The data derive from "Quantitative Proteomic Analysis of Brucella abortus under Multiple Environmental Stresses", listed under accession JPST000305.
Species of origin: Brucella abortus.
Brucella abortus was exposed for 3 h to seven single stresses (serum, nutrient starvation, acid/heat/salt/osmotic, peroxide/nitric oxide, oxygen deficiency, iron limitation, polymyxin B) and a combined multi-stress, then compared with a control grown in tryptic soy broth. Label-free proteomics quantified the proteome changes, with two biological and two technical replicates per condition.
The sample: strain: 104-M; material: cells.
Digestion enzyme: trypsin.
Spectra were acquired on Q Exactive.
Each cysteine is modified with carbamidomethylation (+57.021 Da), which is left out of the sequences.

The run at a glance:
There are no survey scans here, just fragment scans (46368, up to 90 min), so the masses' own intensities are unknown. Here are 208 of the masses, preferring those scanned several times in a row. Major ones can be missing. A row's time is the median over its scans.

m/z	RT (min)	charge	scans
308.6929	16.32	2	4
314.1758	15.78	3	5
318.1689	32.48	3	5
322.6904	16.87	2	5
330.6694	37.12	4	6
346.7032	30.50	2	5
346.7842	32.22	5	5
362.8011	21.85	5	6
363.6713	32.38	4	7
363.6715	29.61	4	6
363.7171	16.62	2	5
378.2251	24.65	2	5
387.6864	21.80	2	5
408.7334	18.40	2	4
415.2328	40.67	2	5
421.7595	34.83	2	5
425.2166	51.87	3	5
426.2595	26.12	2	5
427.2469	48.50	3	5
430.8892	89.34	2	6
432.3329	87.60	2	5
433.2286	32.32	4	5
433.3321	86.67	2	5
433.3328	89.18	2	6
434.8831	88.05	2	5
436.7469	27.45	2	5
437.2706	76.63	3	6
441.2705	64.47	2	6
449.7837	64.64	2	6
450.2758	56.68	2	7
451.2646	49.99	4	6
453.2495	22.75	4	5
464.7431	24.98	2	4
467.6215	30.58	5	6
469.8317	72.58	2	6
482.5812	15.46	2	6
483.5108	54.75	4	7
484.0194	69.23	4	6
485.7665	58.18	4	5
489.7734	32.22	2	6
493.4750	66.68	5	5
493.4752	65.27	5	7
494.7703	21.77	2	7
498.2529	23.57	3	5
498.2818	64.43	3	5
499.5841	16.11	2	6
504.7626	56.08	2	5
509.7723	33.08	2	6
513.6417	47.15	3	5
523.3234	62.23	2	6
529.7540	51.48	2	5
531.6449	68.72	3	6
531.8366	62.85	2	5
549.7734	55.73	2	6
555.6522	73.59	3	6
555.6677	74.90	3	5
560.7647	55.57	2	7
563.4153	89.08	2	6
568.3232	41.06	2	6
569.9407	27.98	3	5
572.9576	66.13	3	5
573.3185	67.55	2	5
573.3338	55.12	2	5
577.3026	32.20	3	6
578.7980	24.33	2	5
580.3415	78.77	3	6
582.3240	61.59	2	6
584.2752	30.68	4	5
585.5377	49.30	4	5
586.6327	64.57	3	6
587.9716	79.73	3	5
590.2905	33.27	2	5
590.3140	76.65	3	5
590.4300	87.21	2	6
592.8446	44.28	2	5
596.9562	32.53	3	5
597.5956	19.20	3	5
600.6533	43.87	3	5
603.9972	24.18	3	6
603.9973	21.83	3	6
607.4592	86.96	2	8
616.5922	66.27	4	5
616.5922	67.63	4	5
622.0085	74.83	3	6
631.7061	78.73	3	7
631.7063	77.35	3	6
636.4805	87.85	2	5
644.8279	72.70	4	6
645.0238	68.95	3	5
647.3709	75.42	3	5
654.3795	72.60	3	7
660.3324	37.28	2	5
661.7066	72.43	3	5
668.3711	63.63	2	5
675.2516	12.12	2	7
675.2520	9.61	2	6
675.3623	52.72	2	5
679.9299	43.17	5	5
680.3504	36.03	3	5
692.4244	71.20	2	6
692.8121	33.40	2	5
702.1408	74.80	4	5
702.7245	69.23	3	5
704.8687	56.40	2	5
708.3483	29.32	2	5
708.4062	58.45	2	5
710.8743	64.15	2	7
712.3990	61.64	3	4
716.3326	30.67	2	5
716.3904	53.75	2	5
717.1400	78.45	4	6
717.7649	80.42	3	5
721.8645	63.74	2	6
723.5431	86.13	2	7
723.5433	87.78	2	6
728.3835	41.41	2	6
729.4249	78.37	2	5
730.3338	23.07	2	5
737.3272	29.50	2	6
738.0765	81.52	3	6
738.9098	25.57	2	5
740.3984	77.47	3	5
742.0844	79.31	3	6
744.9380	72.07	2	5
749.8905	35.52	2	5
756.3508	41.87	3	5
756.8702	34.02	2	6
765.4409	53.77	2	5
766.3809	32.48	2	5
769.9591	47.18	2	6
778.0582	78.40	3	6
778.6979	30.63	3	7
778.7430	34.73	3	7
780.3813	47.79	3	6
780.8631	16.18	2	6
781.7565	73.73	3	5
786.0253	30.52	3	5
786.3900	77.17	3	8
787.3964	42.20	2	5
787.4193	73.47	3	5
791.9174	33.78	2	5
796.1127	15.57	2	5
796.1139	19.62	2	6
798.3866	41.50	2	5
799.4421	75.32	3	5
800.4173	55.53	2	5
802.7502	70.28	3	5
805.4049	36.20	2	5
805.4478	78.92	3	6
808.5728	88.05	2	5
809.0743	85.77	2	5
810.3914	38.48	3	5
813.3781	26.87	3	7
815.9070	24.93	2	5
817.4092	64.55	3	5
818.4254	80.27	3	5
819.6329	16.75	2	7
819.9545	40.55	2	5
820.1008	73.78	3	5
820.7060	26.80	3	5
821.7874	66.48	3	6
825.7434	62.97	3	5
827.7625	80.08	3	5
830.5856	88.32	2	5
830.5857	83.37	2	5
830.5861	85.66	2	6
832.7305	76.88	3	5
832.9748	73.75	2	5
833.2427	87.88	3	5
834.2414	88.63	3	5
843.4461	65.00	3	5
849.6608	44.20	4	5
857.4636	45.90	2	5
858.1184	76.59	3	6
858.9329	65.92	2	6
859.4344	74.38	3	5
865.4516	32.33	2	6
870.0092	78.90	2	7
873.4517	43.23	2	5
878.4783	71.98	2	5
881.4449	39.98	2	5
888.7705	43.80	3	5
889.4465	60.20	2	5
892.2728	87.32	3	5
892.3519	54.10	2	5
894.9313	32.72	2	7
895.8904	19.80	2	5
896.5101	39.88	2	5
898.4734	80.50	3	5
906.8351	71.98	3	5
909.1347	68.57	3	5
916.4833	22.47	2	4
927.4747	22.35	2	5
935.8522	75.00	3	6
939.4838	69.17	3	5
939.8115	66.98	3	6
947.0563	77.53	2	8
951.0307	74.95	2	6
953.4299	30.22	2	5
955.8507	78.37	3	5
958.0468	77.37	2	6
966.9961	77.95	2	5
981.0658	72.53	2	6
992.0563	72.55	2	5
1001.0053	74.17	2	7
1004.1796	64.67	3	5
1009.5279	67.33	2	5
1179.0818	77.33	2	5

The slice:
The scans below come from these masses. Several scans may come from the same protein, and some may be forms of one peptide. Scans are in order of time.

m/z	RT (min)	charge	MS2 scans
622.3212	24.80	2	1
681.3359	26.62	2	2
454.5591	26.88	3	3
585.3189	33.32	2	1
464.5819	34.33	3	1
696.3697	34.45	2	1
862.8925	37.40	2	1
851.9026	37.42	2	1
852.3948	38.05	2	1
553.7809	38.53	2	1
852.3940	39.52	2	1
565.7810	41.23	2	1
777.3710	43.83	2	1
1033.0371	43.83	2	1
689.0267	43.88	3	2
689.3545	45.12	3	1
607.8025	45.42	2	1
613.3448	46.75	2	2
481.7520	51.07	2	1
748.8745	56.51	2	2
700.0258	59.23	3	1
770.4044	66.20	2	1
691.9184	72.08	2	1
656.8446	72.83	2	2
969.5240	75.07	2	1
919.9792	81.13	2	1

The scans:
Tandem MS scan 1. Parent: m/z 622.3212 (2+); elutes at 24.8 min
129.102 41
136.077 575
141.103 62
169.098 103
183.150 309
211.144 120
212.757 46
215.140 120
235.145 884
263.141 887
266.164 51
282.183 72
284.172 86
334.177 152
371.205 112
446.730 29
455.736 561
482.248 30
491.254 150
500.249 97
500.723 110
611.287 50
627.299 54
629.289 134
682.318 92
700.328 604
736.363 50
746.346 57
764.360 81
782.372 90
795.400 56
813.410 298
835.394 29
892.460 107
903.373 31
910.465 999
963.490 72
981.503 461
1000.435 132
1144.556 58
Best hit: VYAPIAEESHK
Certainty: 99%
Peaks accounted for: 284.172 -> y2; 371.205 -> y3; 500.249 -> y4; 629.289 -> y5; 700.328 -> y6; 813.410 -> y7; 910.465 -> y8; 455.736 -> y8(2+); 981.503 -> y9; 491.254 -> y9(2+); 1144.556 -> y10; 263.141 -> b2; 334.177 -> b3; 129.102 -> y1-H2O; 266.164 -> y2-H2O; 682.318 -> y6-H2O; 795.400 -> y7-H2O; 892.460 -> y8-H2O; 446.730 -> y8-H2O(2+); 963.490 -> y9-H2O; 482.248 -> y9-H2O(2+); 235.145 -> a2; 141.103 -> int(AP-CO); 169.098 -> int(AP); 183.150 -> int(PI-CO); 211.144 -> int(PI); 282.183 -> int(API); 627.299 -> int(PIAEES); 136.077 -> immonium Y

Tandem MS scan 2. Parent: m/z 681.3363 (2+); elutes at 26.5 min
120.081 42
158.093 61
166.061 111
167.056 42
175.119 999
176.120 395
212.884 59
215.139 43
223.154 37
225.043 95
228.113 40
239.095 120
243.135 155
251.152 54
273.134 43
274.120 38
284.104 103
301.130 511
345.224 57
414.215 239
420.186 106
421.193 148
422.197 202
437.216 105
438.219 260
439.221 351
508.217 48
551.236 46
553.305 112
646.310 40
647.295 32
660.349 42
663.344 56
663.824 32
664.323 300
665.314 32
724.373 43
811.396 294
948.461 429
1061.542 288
Best hit: YHLHSYTDAVR
Certainty: 99%
Peaks accounted for: 175.119 -> y1; 345.224 -> y3; 811.396 -> y7; 948.461 -> y8; 1061.542 -> y9; 301.130 -> b2; 414.215 -> b3; 158.093 -> y1-NH3; 273.134 -> a2; 223.154 -> int(HL-CO); 251.152 -> int(HL)

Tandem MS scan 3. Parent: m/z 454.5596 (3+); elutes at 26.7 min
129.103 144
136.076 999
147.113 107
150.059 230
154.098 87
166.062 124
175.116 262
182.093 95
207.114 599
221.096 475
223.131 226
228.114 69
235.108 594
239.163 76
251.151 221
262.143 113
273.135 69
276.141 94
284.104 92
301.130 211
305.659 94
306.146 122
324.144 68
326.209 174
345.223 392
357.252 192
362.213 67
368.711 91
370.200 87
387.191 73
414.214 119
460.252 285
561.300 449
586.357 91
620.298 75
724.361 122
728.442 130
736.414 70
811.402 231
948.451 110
Same neutral mass as scan 2, in a different charge state and at about the same time. The peaks in common include scan 2's b2, b3, y1, y3, y7 and y8.
Best hit: YHLHSYTDAVR
Certainty: 99%
Peaks accounted for: 175.116 -> y1; 345.223 -> y3; 460.252 -> y4; 561.300 -> y5; 724.361 -> y6; 811.402 -> y7; 948.451 -> y8; 301.130 -> b2; 414.214 -> b3; 276.141 -> b4(2+); 620.298 -> b5-H2O; 273.135 -> a2; 251.151 -> int(HL); 387.191 -> int(TDAV); 136.076 -> immonium Y

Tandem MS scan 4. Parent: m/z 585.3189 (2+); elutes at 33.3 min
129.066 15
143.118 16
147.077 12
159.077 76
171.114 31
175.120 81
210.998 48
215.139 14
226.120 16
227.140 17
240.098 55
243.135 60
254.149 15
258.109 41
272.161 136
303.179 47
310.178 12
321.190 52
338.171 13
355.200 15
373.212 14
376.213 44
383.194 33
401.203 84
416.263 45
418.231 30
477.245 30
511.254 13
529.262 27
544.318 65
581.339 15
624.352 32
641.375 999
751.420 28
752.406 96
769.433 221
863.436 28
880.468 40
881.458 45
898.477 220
Best hit: TGLEQPGALGAR
Certainty: 99%
Peaks accounted for: 175.120 -> y1; 303.179 -> y3; 416.263 -> y4; 544.318 -> y6; 641.375 -> y7; 321.190 -> y7(2+); 769.433 -> y8; 898.477 -> y9; 159.077 -> b2; 272.161 -> b3; 401.203 -> b4; 529.262 -> b5; 624.352 -> y7-NH3; 752.406 -> y8-NH3; 880.468 -> y9-H2O; 881.458 -> y9-NH3; 254.149 -> b3-H2O; 383.194 -> b4-H2O; 511.254 -> b5-H2O; 373.212 -> a4; 129.066 -> int(GA); 143.118 -> int(GL-CO); 171.114 -> int(GL); 215.139 -> int(LE-CO); 226.120 -> int(QP); 240.098 -> int(EQ-H2O); 243.135 -> int(LE); 258.109 -> int(EQ)

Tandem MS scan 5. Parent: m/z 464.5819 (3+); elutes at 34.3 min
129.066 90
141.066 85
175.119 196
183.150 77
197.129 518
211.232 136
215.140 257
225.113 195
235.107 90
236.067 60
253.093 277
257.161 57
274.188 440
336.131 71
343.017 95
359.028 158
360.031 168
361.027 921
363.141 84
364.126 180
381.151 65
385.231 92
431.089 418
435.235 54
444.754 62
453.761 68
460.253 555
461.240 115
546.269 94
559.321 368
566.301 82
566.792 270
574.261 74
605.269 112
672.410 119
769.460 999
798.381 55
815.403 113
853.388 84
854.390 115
Best hit: ELQDHPLVGEVR
Certainty: 99%
Peaks accounted for: 175.119 -> y1; 274.188 -> y2; 460.253 -> y4; 559.321 -> y5; 672.410 -> y6; 769.460 -> y7; 385.231 -> y7(2+); 453.761 -> y8(2+); 257.161 -> y2-NH3; 444.754 -> y8-H2O(2+); 566.301 -> y10-H2O(2+); 566.792 -> y10-NH3(2+); 605.269 -> b5-H2O; 815.403 -> b7-H2O; 215.140 -> a2; 253.093 -> int(DH); 381.151 -> int(QDH)

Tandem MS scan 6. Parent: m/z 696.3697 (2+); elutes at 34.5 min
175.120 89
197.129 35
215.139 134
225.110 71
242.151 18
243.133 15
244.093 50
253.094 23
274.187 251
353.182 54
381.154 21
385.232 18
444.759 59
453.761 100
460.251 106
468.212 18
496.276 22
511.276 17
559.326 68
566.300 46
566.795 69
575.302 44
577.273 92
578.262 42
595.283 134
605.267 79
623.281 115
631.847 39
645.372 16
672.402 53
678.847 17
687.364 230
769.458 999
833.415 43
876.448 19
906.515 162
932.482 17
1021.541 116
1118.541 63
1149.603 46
The same neutral mass as scan 5, at another charge and at about the same time. Recurring here: scan 5's y1, y2, y4, y5, y6, y7, y7(2+) and y8(2+).
Best hit: ELQDHPLVGEVR
Certainty: 99%
Peaks accounted for: 175.120 -> y1; 274.187 -> y2; 460.251 -> y4; 559.326 -> y5; 672.402 -> y6; 769.458 -> y7; 385.232 -> y7(2+); 906.515 -> y8; 453.761 -> y8(2+); 1021.541 -> y9; 511.276 -> y9(2+); 1149.603 -> y10; 575.302 -> y10(2+); 631.847 -> y11(2+); 243.133 -> b2; 623.281 -> b5; 833.415 -> b7; 932.482 -> b8; 1118.541 -> b10; 444.759 -> y8-H2O(2+); 566.300 -> y10-H2O(2+); 566.795 -> y10-NH3(2+); 353.182 -> b3-H2O; 468.212 -> b4-H2O; 605.267 -> b5-H2O; 215.139 -> a2; 595.283 -> a5; 687.364 -> precursor-H2O(2+); 242.151 -> int(LQ); 244.093 -> int(QD); 253.094 -> int(DH); 381.154 -> int(QDH); 496.276 -> int(PLVGE)

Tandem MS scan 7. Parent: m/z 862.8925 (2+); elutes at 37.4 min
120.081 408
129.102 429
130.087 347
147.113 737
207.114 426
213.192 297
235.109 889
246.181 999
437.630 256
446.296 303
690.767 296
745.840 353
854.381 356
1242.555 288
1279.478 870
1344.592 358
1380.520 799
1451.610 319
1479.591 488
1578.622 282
Best hit: AYFTNSGSEANDTVVK plus a sodium ion in place of a proton (+21.982 Da), site not determined
Certainty: 40%
Also possible: something else [60%]
Peaks accounted for: 147.113 -> y1; 246.181 -> y2; 446.296 -> y4; 1242.555 -> y12; 745.840 -> y14(2+); 235.109 -> b2; 1279.478 -> b12; 1380.520 -> b13; 1479.591 -> b14; 129.102 -> y1-H2O; 130.087 -> y1-NH3; 207.114 -> a2; 1451.610 -> a14; 854.381 -> precursor-NH3(2+); 120.081 -> immonium F

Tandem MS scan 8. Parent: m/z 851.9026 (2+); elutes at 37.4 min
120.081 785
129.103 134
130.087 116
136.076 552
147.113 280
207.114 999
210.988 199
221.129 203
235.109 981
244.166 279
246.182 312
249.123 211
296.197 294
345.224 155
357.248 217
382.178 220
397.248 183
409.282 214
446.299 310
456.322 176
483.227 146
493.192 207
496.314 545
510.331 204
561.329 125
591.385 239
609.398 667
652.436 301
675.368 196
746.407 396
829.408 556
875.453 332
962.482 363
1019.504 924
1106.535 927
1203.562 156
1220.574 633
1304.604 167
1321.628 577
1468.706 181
Best hit: AYFTNSGSEANDTVVK
Certainty: 99%
Peaks accounted for: 147.113 -> y1; 246.182 -> y2; 446.299 -> y4; 561.329 -> y5; 675.368 -> y6; 746.407 -> y7; 875.453 -> y8; 962.482 -> y9; 1019.504 -> y10; 1106.535 -> y11; 1220.574 -> y12; 1321.628 -> y13; 1468.706 -> y14; 235.109 -> b2; 382.178 -> b3; 483.227 -> b4; 129.103 -> y1-H2O; 130.087 -> y1-NH3; 1203.562 -> y12-NH3; 1304.604 -> y13-NH3; 207.114 -> a2; 221.129 -> int(FT-CO); 249.123 -> int(FT); 120.081 -> immonium F; 136.076 -> immonium Y

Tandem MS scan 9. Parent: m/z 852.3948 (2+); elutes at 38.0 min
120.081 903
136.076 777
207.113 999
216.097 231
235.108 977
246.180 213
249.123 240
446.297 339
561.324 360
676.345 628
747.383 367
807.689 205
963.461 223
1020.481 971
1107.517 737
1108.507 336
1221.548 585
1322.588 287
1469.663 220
Compared with scan 8, this peptide measures about 0.98 Da heavier. Recurring here: scan 8's b2, y2, y4 and y5. Shifted by that mass: that scan's y6 to 676.345, y7 to 747.383, y9 to 963.461, y10 to 1020.481, y11 to 1107.517.
Best hit: AYFTNSGSEAN(+0.98)DTVVK
Certainty: 99%
Peaks accounted for: 246.180 -> y2; 446.297 -> y4; 561.324 -> y5; 676.345 -> y6; 747.383 -> y7; 963.461 -> y9; 1020.481 -> y10; 1107.517 -> y11; 1221.548 -> y12; 1322.588 -> y13; 1469.663 -> y14; 235.108 -> b2; 207.113 -> a2; 216.097 -> int(TN); 249.123 -> int(FT); 120.081 -> immonium F; 136.076 -> immonium Y

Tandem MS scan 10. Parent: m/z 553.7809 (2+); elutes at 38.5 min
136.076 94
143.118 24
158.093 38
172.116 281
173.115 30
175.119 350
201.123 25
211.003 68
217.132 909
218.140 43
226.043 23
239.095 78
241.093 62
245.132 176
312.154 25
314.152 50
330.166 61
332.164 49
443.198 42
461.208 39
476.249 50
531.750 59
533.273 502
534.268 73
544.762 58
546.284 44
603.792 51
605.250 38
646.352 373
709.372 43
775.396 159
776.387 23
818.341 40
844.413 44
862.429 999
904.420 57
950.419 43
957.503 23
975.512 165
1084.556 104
Best hit: MLDTELSAAR
Certainty: 50%
Also possible: something else [50%]
Peaks accounted for: 175.119 -> y1; 646.352 -> y6; 862.429 -> y8; 975.512 -> y9; 245.132 -> b2; 461.208 -> b4; 158.093 -> y1-NH3; 844.413 -> y8-H2O; 957.503 -> y9-H2O; 443.198 -> b4-H2O; 332.164 -> a3; 201.123 -> int(LS); 312.154 -> int(LDT-H2O); 330.166 -> int(LDT)

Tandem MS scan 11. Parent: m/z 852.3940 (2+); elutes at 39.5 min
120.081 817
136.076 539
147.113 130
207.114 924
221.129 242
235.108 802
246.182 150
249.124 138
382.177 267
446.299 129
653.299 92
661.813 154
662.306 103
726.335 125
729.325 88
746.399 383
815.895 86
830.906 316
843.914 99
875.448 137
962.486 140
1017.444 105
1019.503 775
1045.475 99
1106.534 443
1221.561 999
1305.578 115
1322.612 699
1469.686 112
Same precursor as scan 9. A modification may sit on another residue here, which would move the fragments between the two sites. Recurring here: scan 9's b2, y2, y4, y12, y13 and y14.
Best hit: AYFTN(+0.98)SGSEANDTVVK
Certainty: 99%
Peaks accounted for: 147.113 -> y1; 246.182 -> y2; 446.299 -> y4; 875.448 -> y8; 962.486 -> y9; 1019.503 -> y10; 1106.534 -> y11; 1221.561 -> y12; 1322.612 -> y13; 661.813 -> y13(2+); 1469.686 -> y14; 235.108 -> b2; 382.177 -> b3; 1305.578 -> y13-NH3; 653.299 -> y13-NH3(2+); 726.335 -> y14-H2O(2+); 207.114 -> a2; 221.129 -> int(FT-CO); 249.124 -> int(FT); 120.081 -> immonium F; 136.076 -> immonium Y

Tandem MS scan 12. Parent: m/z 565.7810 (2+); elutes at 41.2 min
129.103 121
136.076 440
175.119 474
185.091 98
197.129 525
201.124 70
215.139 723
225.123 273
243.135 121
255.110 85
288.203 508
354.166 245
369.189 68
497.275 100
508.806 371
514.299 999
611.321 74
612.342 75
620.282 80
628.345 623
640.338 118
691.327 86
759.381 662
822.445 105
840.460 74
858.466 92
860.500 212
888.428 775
Best hit: ELEMNPELR
Certainty: 99%
Peaks accounted for: 175.119 -> y1; 288.203 -> y2; 514.299 -> y4; 628.345 -> y5; 759.381 -> y6; 888.428 -> y7; 243.135 -> b2; 497.275 -> y4-NH3; 611.321 -> y5-NH3; 225.123 -> b2-H2O; 354.166 -> b3-H2O; 215.139 -> a2

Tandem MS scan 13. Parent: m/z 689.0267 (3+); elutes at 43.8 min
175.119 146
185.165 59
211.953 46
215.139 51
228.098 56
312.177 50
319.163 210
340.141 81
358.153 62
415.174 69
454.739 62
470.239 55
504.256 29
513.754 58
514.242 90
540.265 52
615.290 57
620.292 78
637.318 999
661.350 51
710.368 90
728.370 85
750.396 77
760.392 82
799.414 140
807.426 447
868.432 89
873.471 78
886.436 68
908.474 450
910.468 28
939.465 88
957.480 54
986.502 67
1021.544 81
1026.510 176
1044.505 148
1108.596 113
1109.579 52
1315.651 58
Best hit: GYHGVTIASASLTGLPNNHR
Certainty: 99%
Peaks accounted for: 175.119 -> y1; 312.177 -> y2; 540.265 -> y4; 637.318 -> y5; 319.163 -> y5(2+); 750.396 -> y6; 807.426 -> y7; 908.474 -> y8; 454.739 -> y8(2+); 1021.544 -> y9; 1108.596 -> y10; 358.153 -> b3; 415.174 -> b4; 514.242 -> b5; 615.290 -> b6; 728.370 -> b7; 799.414 -> b8; 886.436 -> b9; 957.480 -> b10; 1044.505 -> b11; 1315.651 -> b14; 620.292 -> y5-NH3; 340.141 -> b3-H2O; 710.368 -> b7-H2O; 868.432 -> b9-H2O; 939.465 -> b10-H2O; 470.239 -> b10-H2O(2+); 1026.510 -> b11-H2O; 513.754 -> b11-H2O(2+); 215.139 -> int(TI)

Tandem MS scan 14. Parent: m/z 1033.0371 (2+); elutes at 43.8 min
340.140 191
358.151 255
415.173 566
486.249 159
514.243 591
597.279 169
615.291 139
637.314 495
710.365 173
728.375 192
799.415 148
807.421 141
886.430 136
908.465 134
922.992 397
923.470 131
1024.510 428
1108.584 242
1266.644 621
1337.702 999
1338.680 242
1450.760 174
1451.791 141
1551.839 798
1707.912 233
Same neutral mass as scan 13, at another charge and at about the same time. The peaks in common include that scan's b6, b7, b8, b9, y5, y7, y8 and y10.
Best hit: GYHGVTIASASLTGLPNNHR
Certainty: 99%
Peaks accounted for: 637.314 -> y5; 807.421 -> y7; 908.465 -> y8; 1108.584 -> y10; 1266.644 -> y12; 1337.702 -> y13; 1450.760 -> y14; 1551.839 -> y15; 1707.912 -> y17; 922.992 -> y18(2+); 358.151 -> b3; 415.173 -> b4; 514.243 -> b5; 615.291 -> b6; 728.375 -> b7; 799.415 -> b8; 886.430 -> b9; 340.140 -> b3-H2O; 597.279 -> b6-H2O; 710.365 -> b7-H2O; 486.249 -> a5; 1024.510 -> precursor-NH3(2+)

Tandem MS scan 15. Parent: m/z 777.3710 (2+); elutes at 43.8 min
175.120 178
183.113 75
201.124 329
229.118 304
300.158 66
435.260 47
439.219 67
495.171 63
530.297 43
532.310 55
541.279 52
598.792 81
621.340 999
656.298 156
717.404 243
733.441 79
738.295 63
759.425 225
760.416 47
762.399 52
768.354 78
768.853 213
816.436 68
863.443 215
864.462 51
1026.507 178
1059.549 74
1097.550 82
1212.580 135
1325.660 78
Best hit: no reliable match

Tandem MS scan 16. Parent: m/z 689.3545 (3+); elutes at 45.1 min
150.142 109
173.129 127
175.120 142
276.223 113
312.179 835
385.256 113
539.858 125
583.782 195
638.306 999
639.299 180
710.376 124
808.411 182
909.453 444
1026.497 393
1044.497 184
Against scan 14, the neutral mass is about 0.98 Da heavier. Shifted by that mass: scan 14's y5 to 638.306, y7 to 808.411, y8 to 909.453.
Best hit: GYHGVTIASASLTGLPNN(+0.98)HR
Certainty: 85%
Also possible: something else [15%]
Peaks accounted for: 175.120 -> y1; 312.179 -> y2; 638.306 -> y5; 808.411 -> y7; 909.453 -> y8; 1044.497 -> b11; 710.376 -> b7-H2O; 1026.497 -> b11-H2O

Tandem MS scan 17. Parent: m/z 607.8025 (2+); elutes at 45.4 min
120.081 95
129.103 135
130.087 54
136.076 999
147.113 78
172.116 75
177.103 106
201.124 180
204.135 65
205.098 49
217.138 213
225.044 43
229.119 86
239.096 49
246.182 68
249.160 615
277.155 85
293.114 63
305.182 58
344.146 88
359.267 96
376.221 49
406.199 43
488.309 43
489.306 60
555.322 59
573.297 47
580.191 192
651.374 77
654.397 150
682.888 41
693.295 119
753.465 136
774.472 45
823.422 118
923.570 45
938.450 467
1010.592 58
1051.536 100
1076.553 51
Best hit: YLDGDYEIVK
Certainty: 99%
Peaks accounted for: 147.113 -> y1; 246.182 -> y2; 359.267 -> y3; 488.309 -> y4; 651.374 -> y5; 823.422 -> y7; 938.450 -> y8; 1051.536 -> y9; 277.155 -> b2; 129.103 -> y1-H2O; 130.087 -> y1-NH3; 249.160 -> a2; 201.124 -> int(LD-CO); 229.119 -> int(LD); 293.114 -> int(YE); 406.199 -> int(YEI); 136.076 -> immonium Y

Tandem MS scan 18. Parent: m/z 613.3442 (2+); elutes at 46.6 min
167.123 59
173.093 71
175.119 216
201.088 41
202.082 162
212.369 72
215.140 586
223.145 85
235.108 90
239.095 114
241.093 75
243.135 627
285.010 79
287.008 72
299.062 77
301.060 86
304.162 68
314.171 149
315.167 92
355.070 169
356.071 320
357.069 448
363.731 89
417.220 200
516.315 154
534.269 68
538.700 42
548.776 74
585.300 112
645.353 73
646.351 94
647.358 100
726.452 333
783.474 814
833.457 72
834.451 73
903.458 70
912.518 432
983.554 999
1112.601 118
Best hit: LEAEGPLVIER
Certainty: 99%
Peaks accounted for: 175.119 -> y1; 304.162 -> y2; 516.315 -> y4; 726.452 -> y6; 363.731 -> y6(2+); 783.474 -> y7; 912.518 -> y8; 983.554 -> y9; 1112.601 -> y10; 243.135 -> b2; 314.171 -> b3; 215.140 -> a2; 173.093 -> int(EA-CO); 201.088 -> int(EA)

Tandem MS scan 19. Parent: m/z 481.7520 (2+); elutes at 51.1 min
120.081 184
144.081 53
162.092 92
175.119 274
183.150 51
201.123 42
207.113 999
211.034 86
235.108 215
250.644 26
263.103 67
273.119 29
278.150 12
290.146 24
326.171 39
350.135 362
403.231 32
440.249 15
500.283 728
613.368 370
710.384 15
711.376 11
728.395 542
Best hit: SFDLPIDR
Certainty: 99%
Peaks accounted for: 175.119 -> y1; 290.146 -> y2; 403.231 -> y3; 500.283 -> y4; 250.644 -> y4(2+); 613.368 -> y5; 728.395 -> y6; 235.108 -> b2; 350.135 -> b3; 273.119 -> y2-NH3; 710.384 -> y6-H2O; 207.113 -> a2; 263.103 -> int(FD); 326.171 -> int(DLP); 120.081 -> immonium F

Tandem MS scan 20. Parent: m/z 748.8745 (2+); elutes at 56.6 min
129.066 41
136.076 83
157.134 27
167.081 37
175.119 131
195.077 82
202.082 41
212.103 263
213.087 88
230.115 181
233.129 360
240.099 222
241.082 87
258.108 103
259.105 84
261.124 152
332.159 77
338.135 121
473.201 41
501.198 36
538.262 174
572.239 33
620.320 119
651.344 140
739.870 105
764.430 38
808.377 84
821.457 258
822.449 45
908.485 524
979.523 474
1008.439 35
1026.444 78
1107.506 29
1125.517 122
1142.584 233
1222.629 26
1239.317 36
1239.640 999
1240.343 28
Best hit: QEPYASGLISFER
Certainty: 99%
Peaks accounted for: 175.119 -> y1; 538.262 -> y4; 651.344 -> y5; 764.430 -> y6; 821.457 -> y7; 908.485 -> y8; 979.523 -> y9; 1142.584 -> y10; 1239.640 -> y11; 620.320 -> y11(2+); 258.108 -> b2; 1222.629 -> y11-NH3; 240.099 -> b2-H2O; 241.082 -> b2-NH3; 338.135 -> b3-NH3; 501.198 -> b4-NH3; 572.239 -> b5-NH3; 230.115 -> a2; 739.870 -> precursor-H2O(2+); 233.129 -> int(PY-CO); 261.124 -> int(PY); 332.159 -> int(PYA); 136.076 -> immonium Y

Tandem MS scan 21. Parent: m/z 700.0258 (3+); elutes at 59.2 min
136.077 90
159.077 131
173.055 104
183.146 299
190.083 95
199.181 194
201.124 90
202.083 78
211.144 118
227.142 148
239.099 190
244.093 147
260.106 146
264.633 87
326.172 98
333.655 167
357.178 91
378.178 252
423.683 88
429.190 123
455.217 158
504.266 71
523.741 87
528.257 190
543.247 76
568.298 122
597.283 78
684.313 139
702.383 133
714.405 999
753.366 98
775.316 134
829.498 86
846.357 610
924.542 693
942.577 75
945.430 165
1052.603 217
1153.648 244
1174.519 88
Best hit: HGSFVSCAVTGAPIPLDELK
Certainty: 90%
Peaks accounted for: 504.266 -> y4; 714.405 -> y6; 924.542 -> y8; 1052.603 -> y10; 1153.648 -> y11; 429.190 -> b4; 528.257 -> b5; 264.633 -> b5(2+); 775.316 -> b7; 846.357 -> b8; 423.683 -> b8(2+); 945.430 -> b9; 523.741 -> b10(2+); 597.283 -> b6-H2O; 543.247 -> b11-H2O(2+); 159.077 -> int(TG); 201.124 -> int(VT); 211.144 -> int(PI); 326.172 -> int(PLD); 455.217 -> int(PLDE); 568.298 -> int(PLDEL)

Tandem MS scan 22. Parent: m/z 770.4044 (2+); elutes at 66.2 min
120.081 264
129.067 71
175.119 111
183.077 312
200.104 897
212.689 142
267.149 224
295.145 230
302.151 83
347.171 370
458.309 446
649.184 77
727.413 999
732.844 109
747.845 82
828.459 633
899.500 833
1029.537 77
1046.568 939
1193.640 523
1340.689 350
Best hit: AQFFFATPGDVALR
Certainty: 99%
Peaks accounted for: 175.119 -> y1; 458.309 -> y4; 727.413 -> y7; 828.459 -> y8; 899.500 -> y9; 1046.568 -> y10; 1193.640 -> y11; 1340.689 -> y12; 200.104 -> b2; 347.171 -> b3; 1029.537 -> y10-NH3; 183.077 -> b2-NH3; 267.149 -> int(FF-CO); 295.145 -> int(FF); 120.081 -> immonium F

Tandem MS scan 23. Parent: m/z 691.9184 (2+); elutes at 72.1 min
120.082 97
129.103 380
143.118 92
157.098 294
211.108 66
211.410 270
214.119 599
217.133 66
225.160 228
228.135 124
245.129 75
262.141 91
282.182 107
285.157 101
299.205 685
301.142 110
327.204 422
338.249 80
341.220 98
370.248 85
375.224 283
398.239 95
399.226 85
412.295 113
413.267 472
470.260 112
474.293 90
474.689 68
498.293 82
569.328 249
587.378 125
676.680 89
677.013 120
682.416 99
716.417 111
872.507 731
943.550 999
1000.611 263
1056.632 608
Best hit: GVGLIAGVELVIDK
Certainty: 99%
Peaks accounted for: 262.141 -> y2; 375.224 -> y3; 474.293 -> y4; 587.378 -> y5; 716.417 -> y6; 872.507 -> y8; 943.550 -> y9; 1056.632 -> y10; 157.098 -> b2; 214.119 -> b3; 327.204 -> b4; 129.103 -> a2; 228.135 -> int(AGV); 341.220 -> int(IAGV); 399.226 -> int(GVEL)

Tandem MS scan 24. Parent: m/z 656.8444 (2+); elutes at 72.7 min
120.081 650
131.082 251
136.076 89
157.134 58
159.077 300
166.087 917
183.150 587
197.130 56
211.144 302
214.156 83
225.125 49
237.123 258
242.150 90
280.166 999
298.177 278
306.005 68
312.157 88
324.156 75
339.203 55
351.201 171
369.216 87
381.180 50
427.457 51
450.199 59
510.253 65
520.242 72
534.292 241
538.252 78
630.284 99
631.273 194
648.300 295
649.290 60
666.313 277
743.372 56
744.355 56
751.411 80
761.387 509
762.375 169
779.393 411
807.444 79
Best hit: QLSSSYLPISAF
Certainty: 99%
Peaks accounted for: 166.087 -> y1; 237.123 -> y2; 324.156 -> y3; 534.292 -> y5; 242.150 -> b2; 666.313 -> b6; 779.393 -> b7; 225.125 -> b2-NH3; 312.157 -> b3-NH3; 648.300 -> b6-H2O; 649.290 -> b6-NH3; 761.387 -> b7-H2O; 762.375 -> b7-NH3; 214.156 -> a2; 131.082 -> int(SA-CO); 159.077 -> int(SA); 183.150 -> int(LP-CO); 211.144 -> int(LP); 280.166 -> int(PIS-H2O); 298.177 -> int(PIS); 369.216 -> int(PISA); 120.081 -> immonium F; 136.076 -> immonium Y

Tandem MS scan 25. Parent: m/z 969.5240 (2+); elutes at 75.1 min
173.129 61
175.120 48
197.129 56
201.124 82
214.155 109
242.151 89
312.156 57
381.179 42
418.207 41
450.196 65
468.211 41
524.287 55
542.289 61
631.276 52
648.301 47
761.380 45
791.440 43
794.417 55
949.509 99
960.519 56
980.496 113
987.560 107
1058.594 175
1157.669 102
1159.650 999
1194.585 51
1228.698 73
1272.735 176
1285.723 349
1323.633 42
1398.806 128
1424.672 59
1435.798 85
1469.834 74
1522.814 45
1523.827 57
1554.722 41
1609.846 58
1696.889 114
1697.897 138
Relative to scan 24, the neutral mass is about 625.36 Da heavier. The peaks in common include that scan's b2. Moved by the same mass: that scan's y1 to 791.440 (y6 here), y3 to 949.509 (y8 here), y5 to 1159.650 (y10 here).
Best hit: QLSSSYLPISAFLINER
Certainty: 99%
Peaks accounted for: 175.120 -> y1; 418.207 -> y3; 791.440 -> y6; 949.509 -> y8; 1159.650 -> y10; 1272.735 -> y11; 1435.798 -> y12; 1522.814 -> y13; 1609.846 -> y14; 1696.889 -> y15; 242.151 -> b2; 312.156 -> b3-NH3; 648.301 -> b6-H2O; 761.380 -> b7-H2O; 214.155 -> a2; 960.519 -> precursor-H2O(2+); 173.129 -> int(LS-CO); 201.124 -> int(LS); 1523.827 -> y13+i; 1697.897 -> y15+i

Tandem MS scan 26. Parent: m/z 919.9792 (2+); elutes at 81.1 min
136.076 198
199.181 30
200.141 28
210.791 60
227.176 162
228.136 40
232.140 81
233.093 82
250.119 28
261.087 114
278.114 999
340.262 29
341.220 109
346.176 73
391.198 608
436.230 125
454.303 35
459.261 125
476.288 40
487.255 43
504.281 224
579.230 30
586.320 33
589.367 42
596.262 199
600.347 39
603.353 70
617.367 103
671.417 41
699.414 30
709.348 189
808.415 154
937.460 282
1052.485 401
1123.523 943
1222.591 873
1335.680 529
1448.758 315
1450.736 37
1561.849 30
Best hit: YNILLVADEVICGFGR
Certainty: 99%
Peaks accounted for: 232.140 -> y2; 436.230 -> y4; 596.262 -> y5; 709.348 -> y6; 808.415 -> y7; 937.460 -> y8; 1052.485 -> y9; 1123.523 -> y10; 1222.591 -> y11; 1335.680 -> y12; 1448.758 -> y13; 1561.849 -> y14; 278.114 -> b2; 391.198 -> b3; 504.281 -> b4; 617.367 -> b5; 579.230 -> y5-NH3; 261.087 -> b2-NH3; 487.255 -> b4-NH3; 600.347 -> b5-NH3; 699.414 -> b6-NH3; 250.119 -> a2; 476.288 -> a4; 199.181 -> int(IL-CO); 200.141 -> int(NI-CO); 227.176 -> int(IL); 228.136 -> int(NI); 340.262 -> int(ILL); 341.220 -> int(NIL); 454.303 -> int(NILL); 136.076 -> immonium Y

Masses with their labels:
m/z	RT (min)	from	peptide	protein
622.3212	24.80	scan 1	VYAPIAEESHK	Aminotransferase, class III (Q57FI7)
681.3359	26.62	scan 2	YHLHSYTDAVR	Aminotransferase, class III (Q57FI7)
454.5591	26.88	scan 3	YHLHSYTDAVR	Aminotransferase, class III (Q57FI7)
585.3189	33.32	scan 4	TGLEQPGALGAR	Aminotransferase, class III (Q57FI7)
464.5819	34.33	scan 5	ELQDHPLVGEVR	Aminotransferase, class III (Q57FI7)
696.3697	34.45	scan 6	ELQDHPLVGEVR	Aminotransferase, class III (Q57FI7)
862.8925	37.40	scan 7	AYFTNSGSEANDTVVK with a sodium ion in place of a proton (+21.982 Da); the site is not settled (only a guess)	Aminotransferase, class III (Q57FI7), if the peptide is right
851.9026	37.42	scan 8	AYFTNSGSEANDTVVK	Aminotransferase, class III (Q57FI7)
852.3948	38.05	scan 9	AYFTNSGSEAN(+0.98)DTVVK	Aminotransferase, class III (Q57FI7)
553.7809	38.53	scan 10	MLDTELSAAR (only a guess)	-
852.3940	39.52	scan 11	AYFTN(+0.98)SGSEANDTVVK	Aminotransferase, class III (Q57FI7)
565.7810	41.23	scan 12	ELEMNPELR	DUF2093 domain-containing protein (Q579M8)
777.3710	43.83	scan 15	no label	-
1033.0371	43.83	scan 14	GYHGVTIASASLTGLPNNHR	Aminotransferase, class III (Q57FI7)
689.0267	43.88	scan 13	GYHGVTIASASLTGLPNNHR	Aminotransferase, class III (Q57FI7)
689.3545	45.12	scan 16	GYHGVTIASASLTGLPNN(+0.98)HR	Aminotransferase, class III (Q57FI7)
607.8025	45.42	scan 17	YLDGDYEIVK	DUF2093 domain-containing protein (Q579M8)
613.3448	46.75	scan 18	LEAEGPLVIER	Aminotransferase, class III (Q57FI7)
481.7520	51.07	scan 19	SFDLPIDR	Aminotransferase, class III (Q57FI7)
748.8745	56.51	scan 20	QEPYASGLISFER	DUF2093 domain-containing protein (Q579M8)
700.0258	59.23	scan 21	HGSFVSCAVTGAPIPLDELK	DUF2093 domain-containing protein (Q579M8)
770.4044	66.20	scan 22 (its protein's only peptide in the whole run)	AQFFFATPGDVALR	ABC transporter, permease protein (Q577A2) (rests on one peptide)
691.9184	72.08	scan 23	GVGLIAGVELVIDK	Aminotransferase, class III (Q57FI7)
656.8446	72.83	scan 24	QLSSSYLPISAF	Aminotransferase, class III (Q57FI7)
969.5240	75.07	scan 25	QLSSSYLPISAFLINER	Aminotransferase, class III (Q57FI7)
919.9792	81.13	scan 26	YNILLVADEVICGFGR	Aminotransferase, class III (Q57FI7)

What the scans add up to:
- Scans 1, 2, 3, 4, 5, 6, 8, 9, 11, 13, 14, 16, 18, 19, 23, 24, 25 and 26: 12 peptides of Aminotransferase, class III (BruAb1_0186, Q57FI7). These scans cover residues 15-36, 112-127, 150-177, 251-266, 288-315, 364-389 and 393-404 of its 456 residues. Scan 7 may belong here too.
- Scans 12, 17, 20 and 21: 4 peptides of DUF2093 domain-containing protein (BruAb2_0213, Q579M8). These scans cover residues 16-45 and 52-73 of its 78 residues.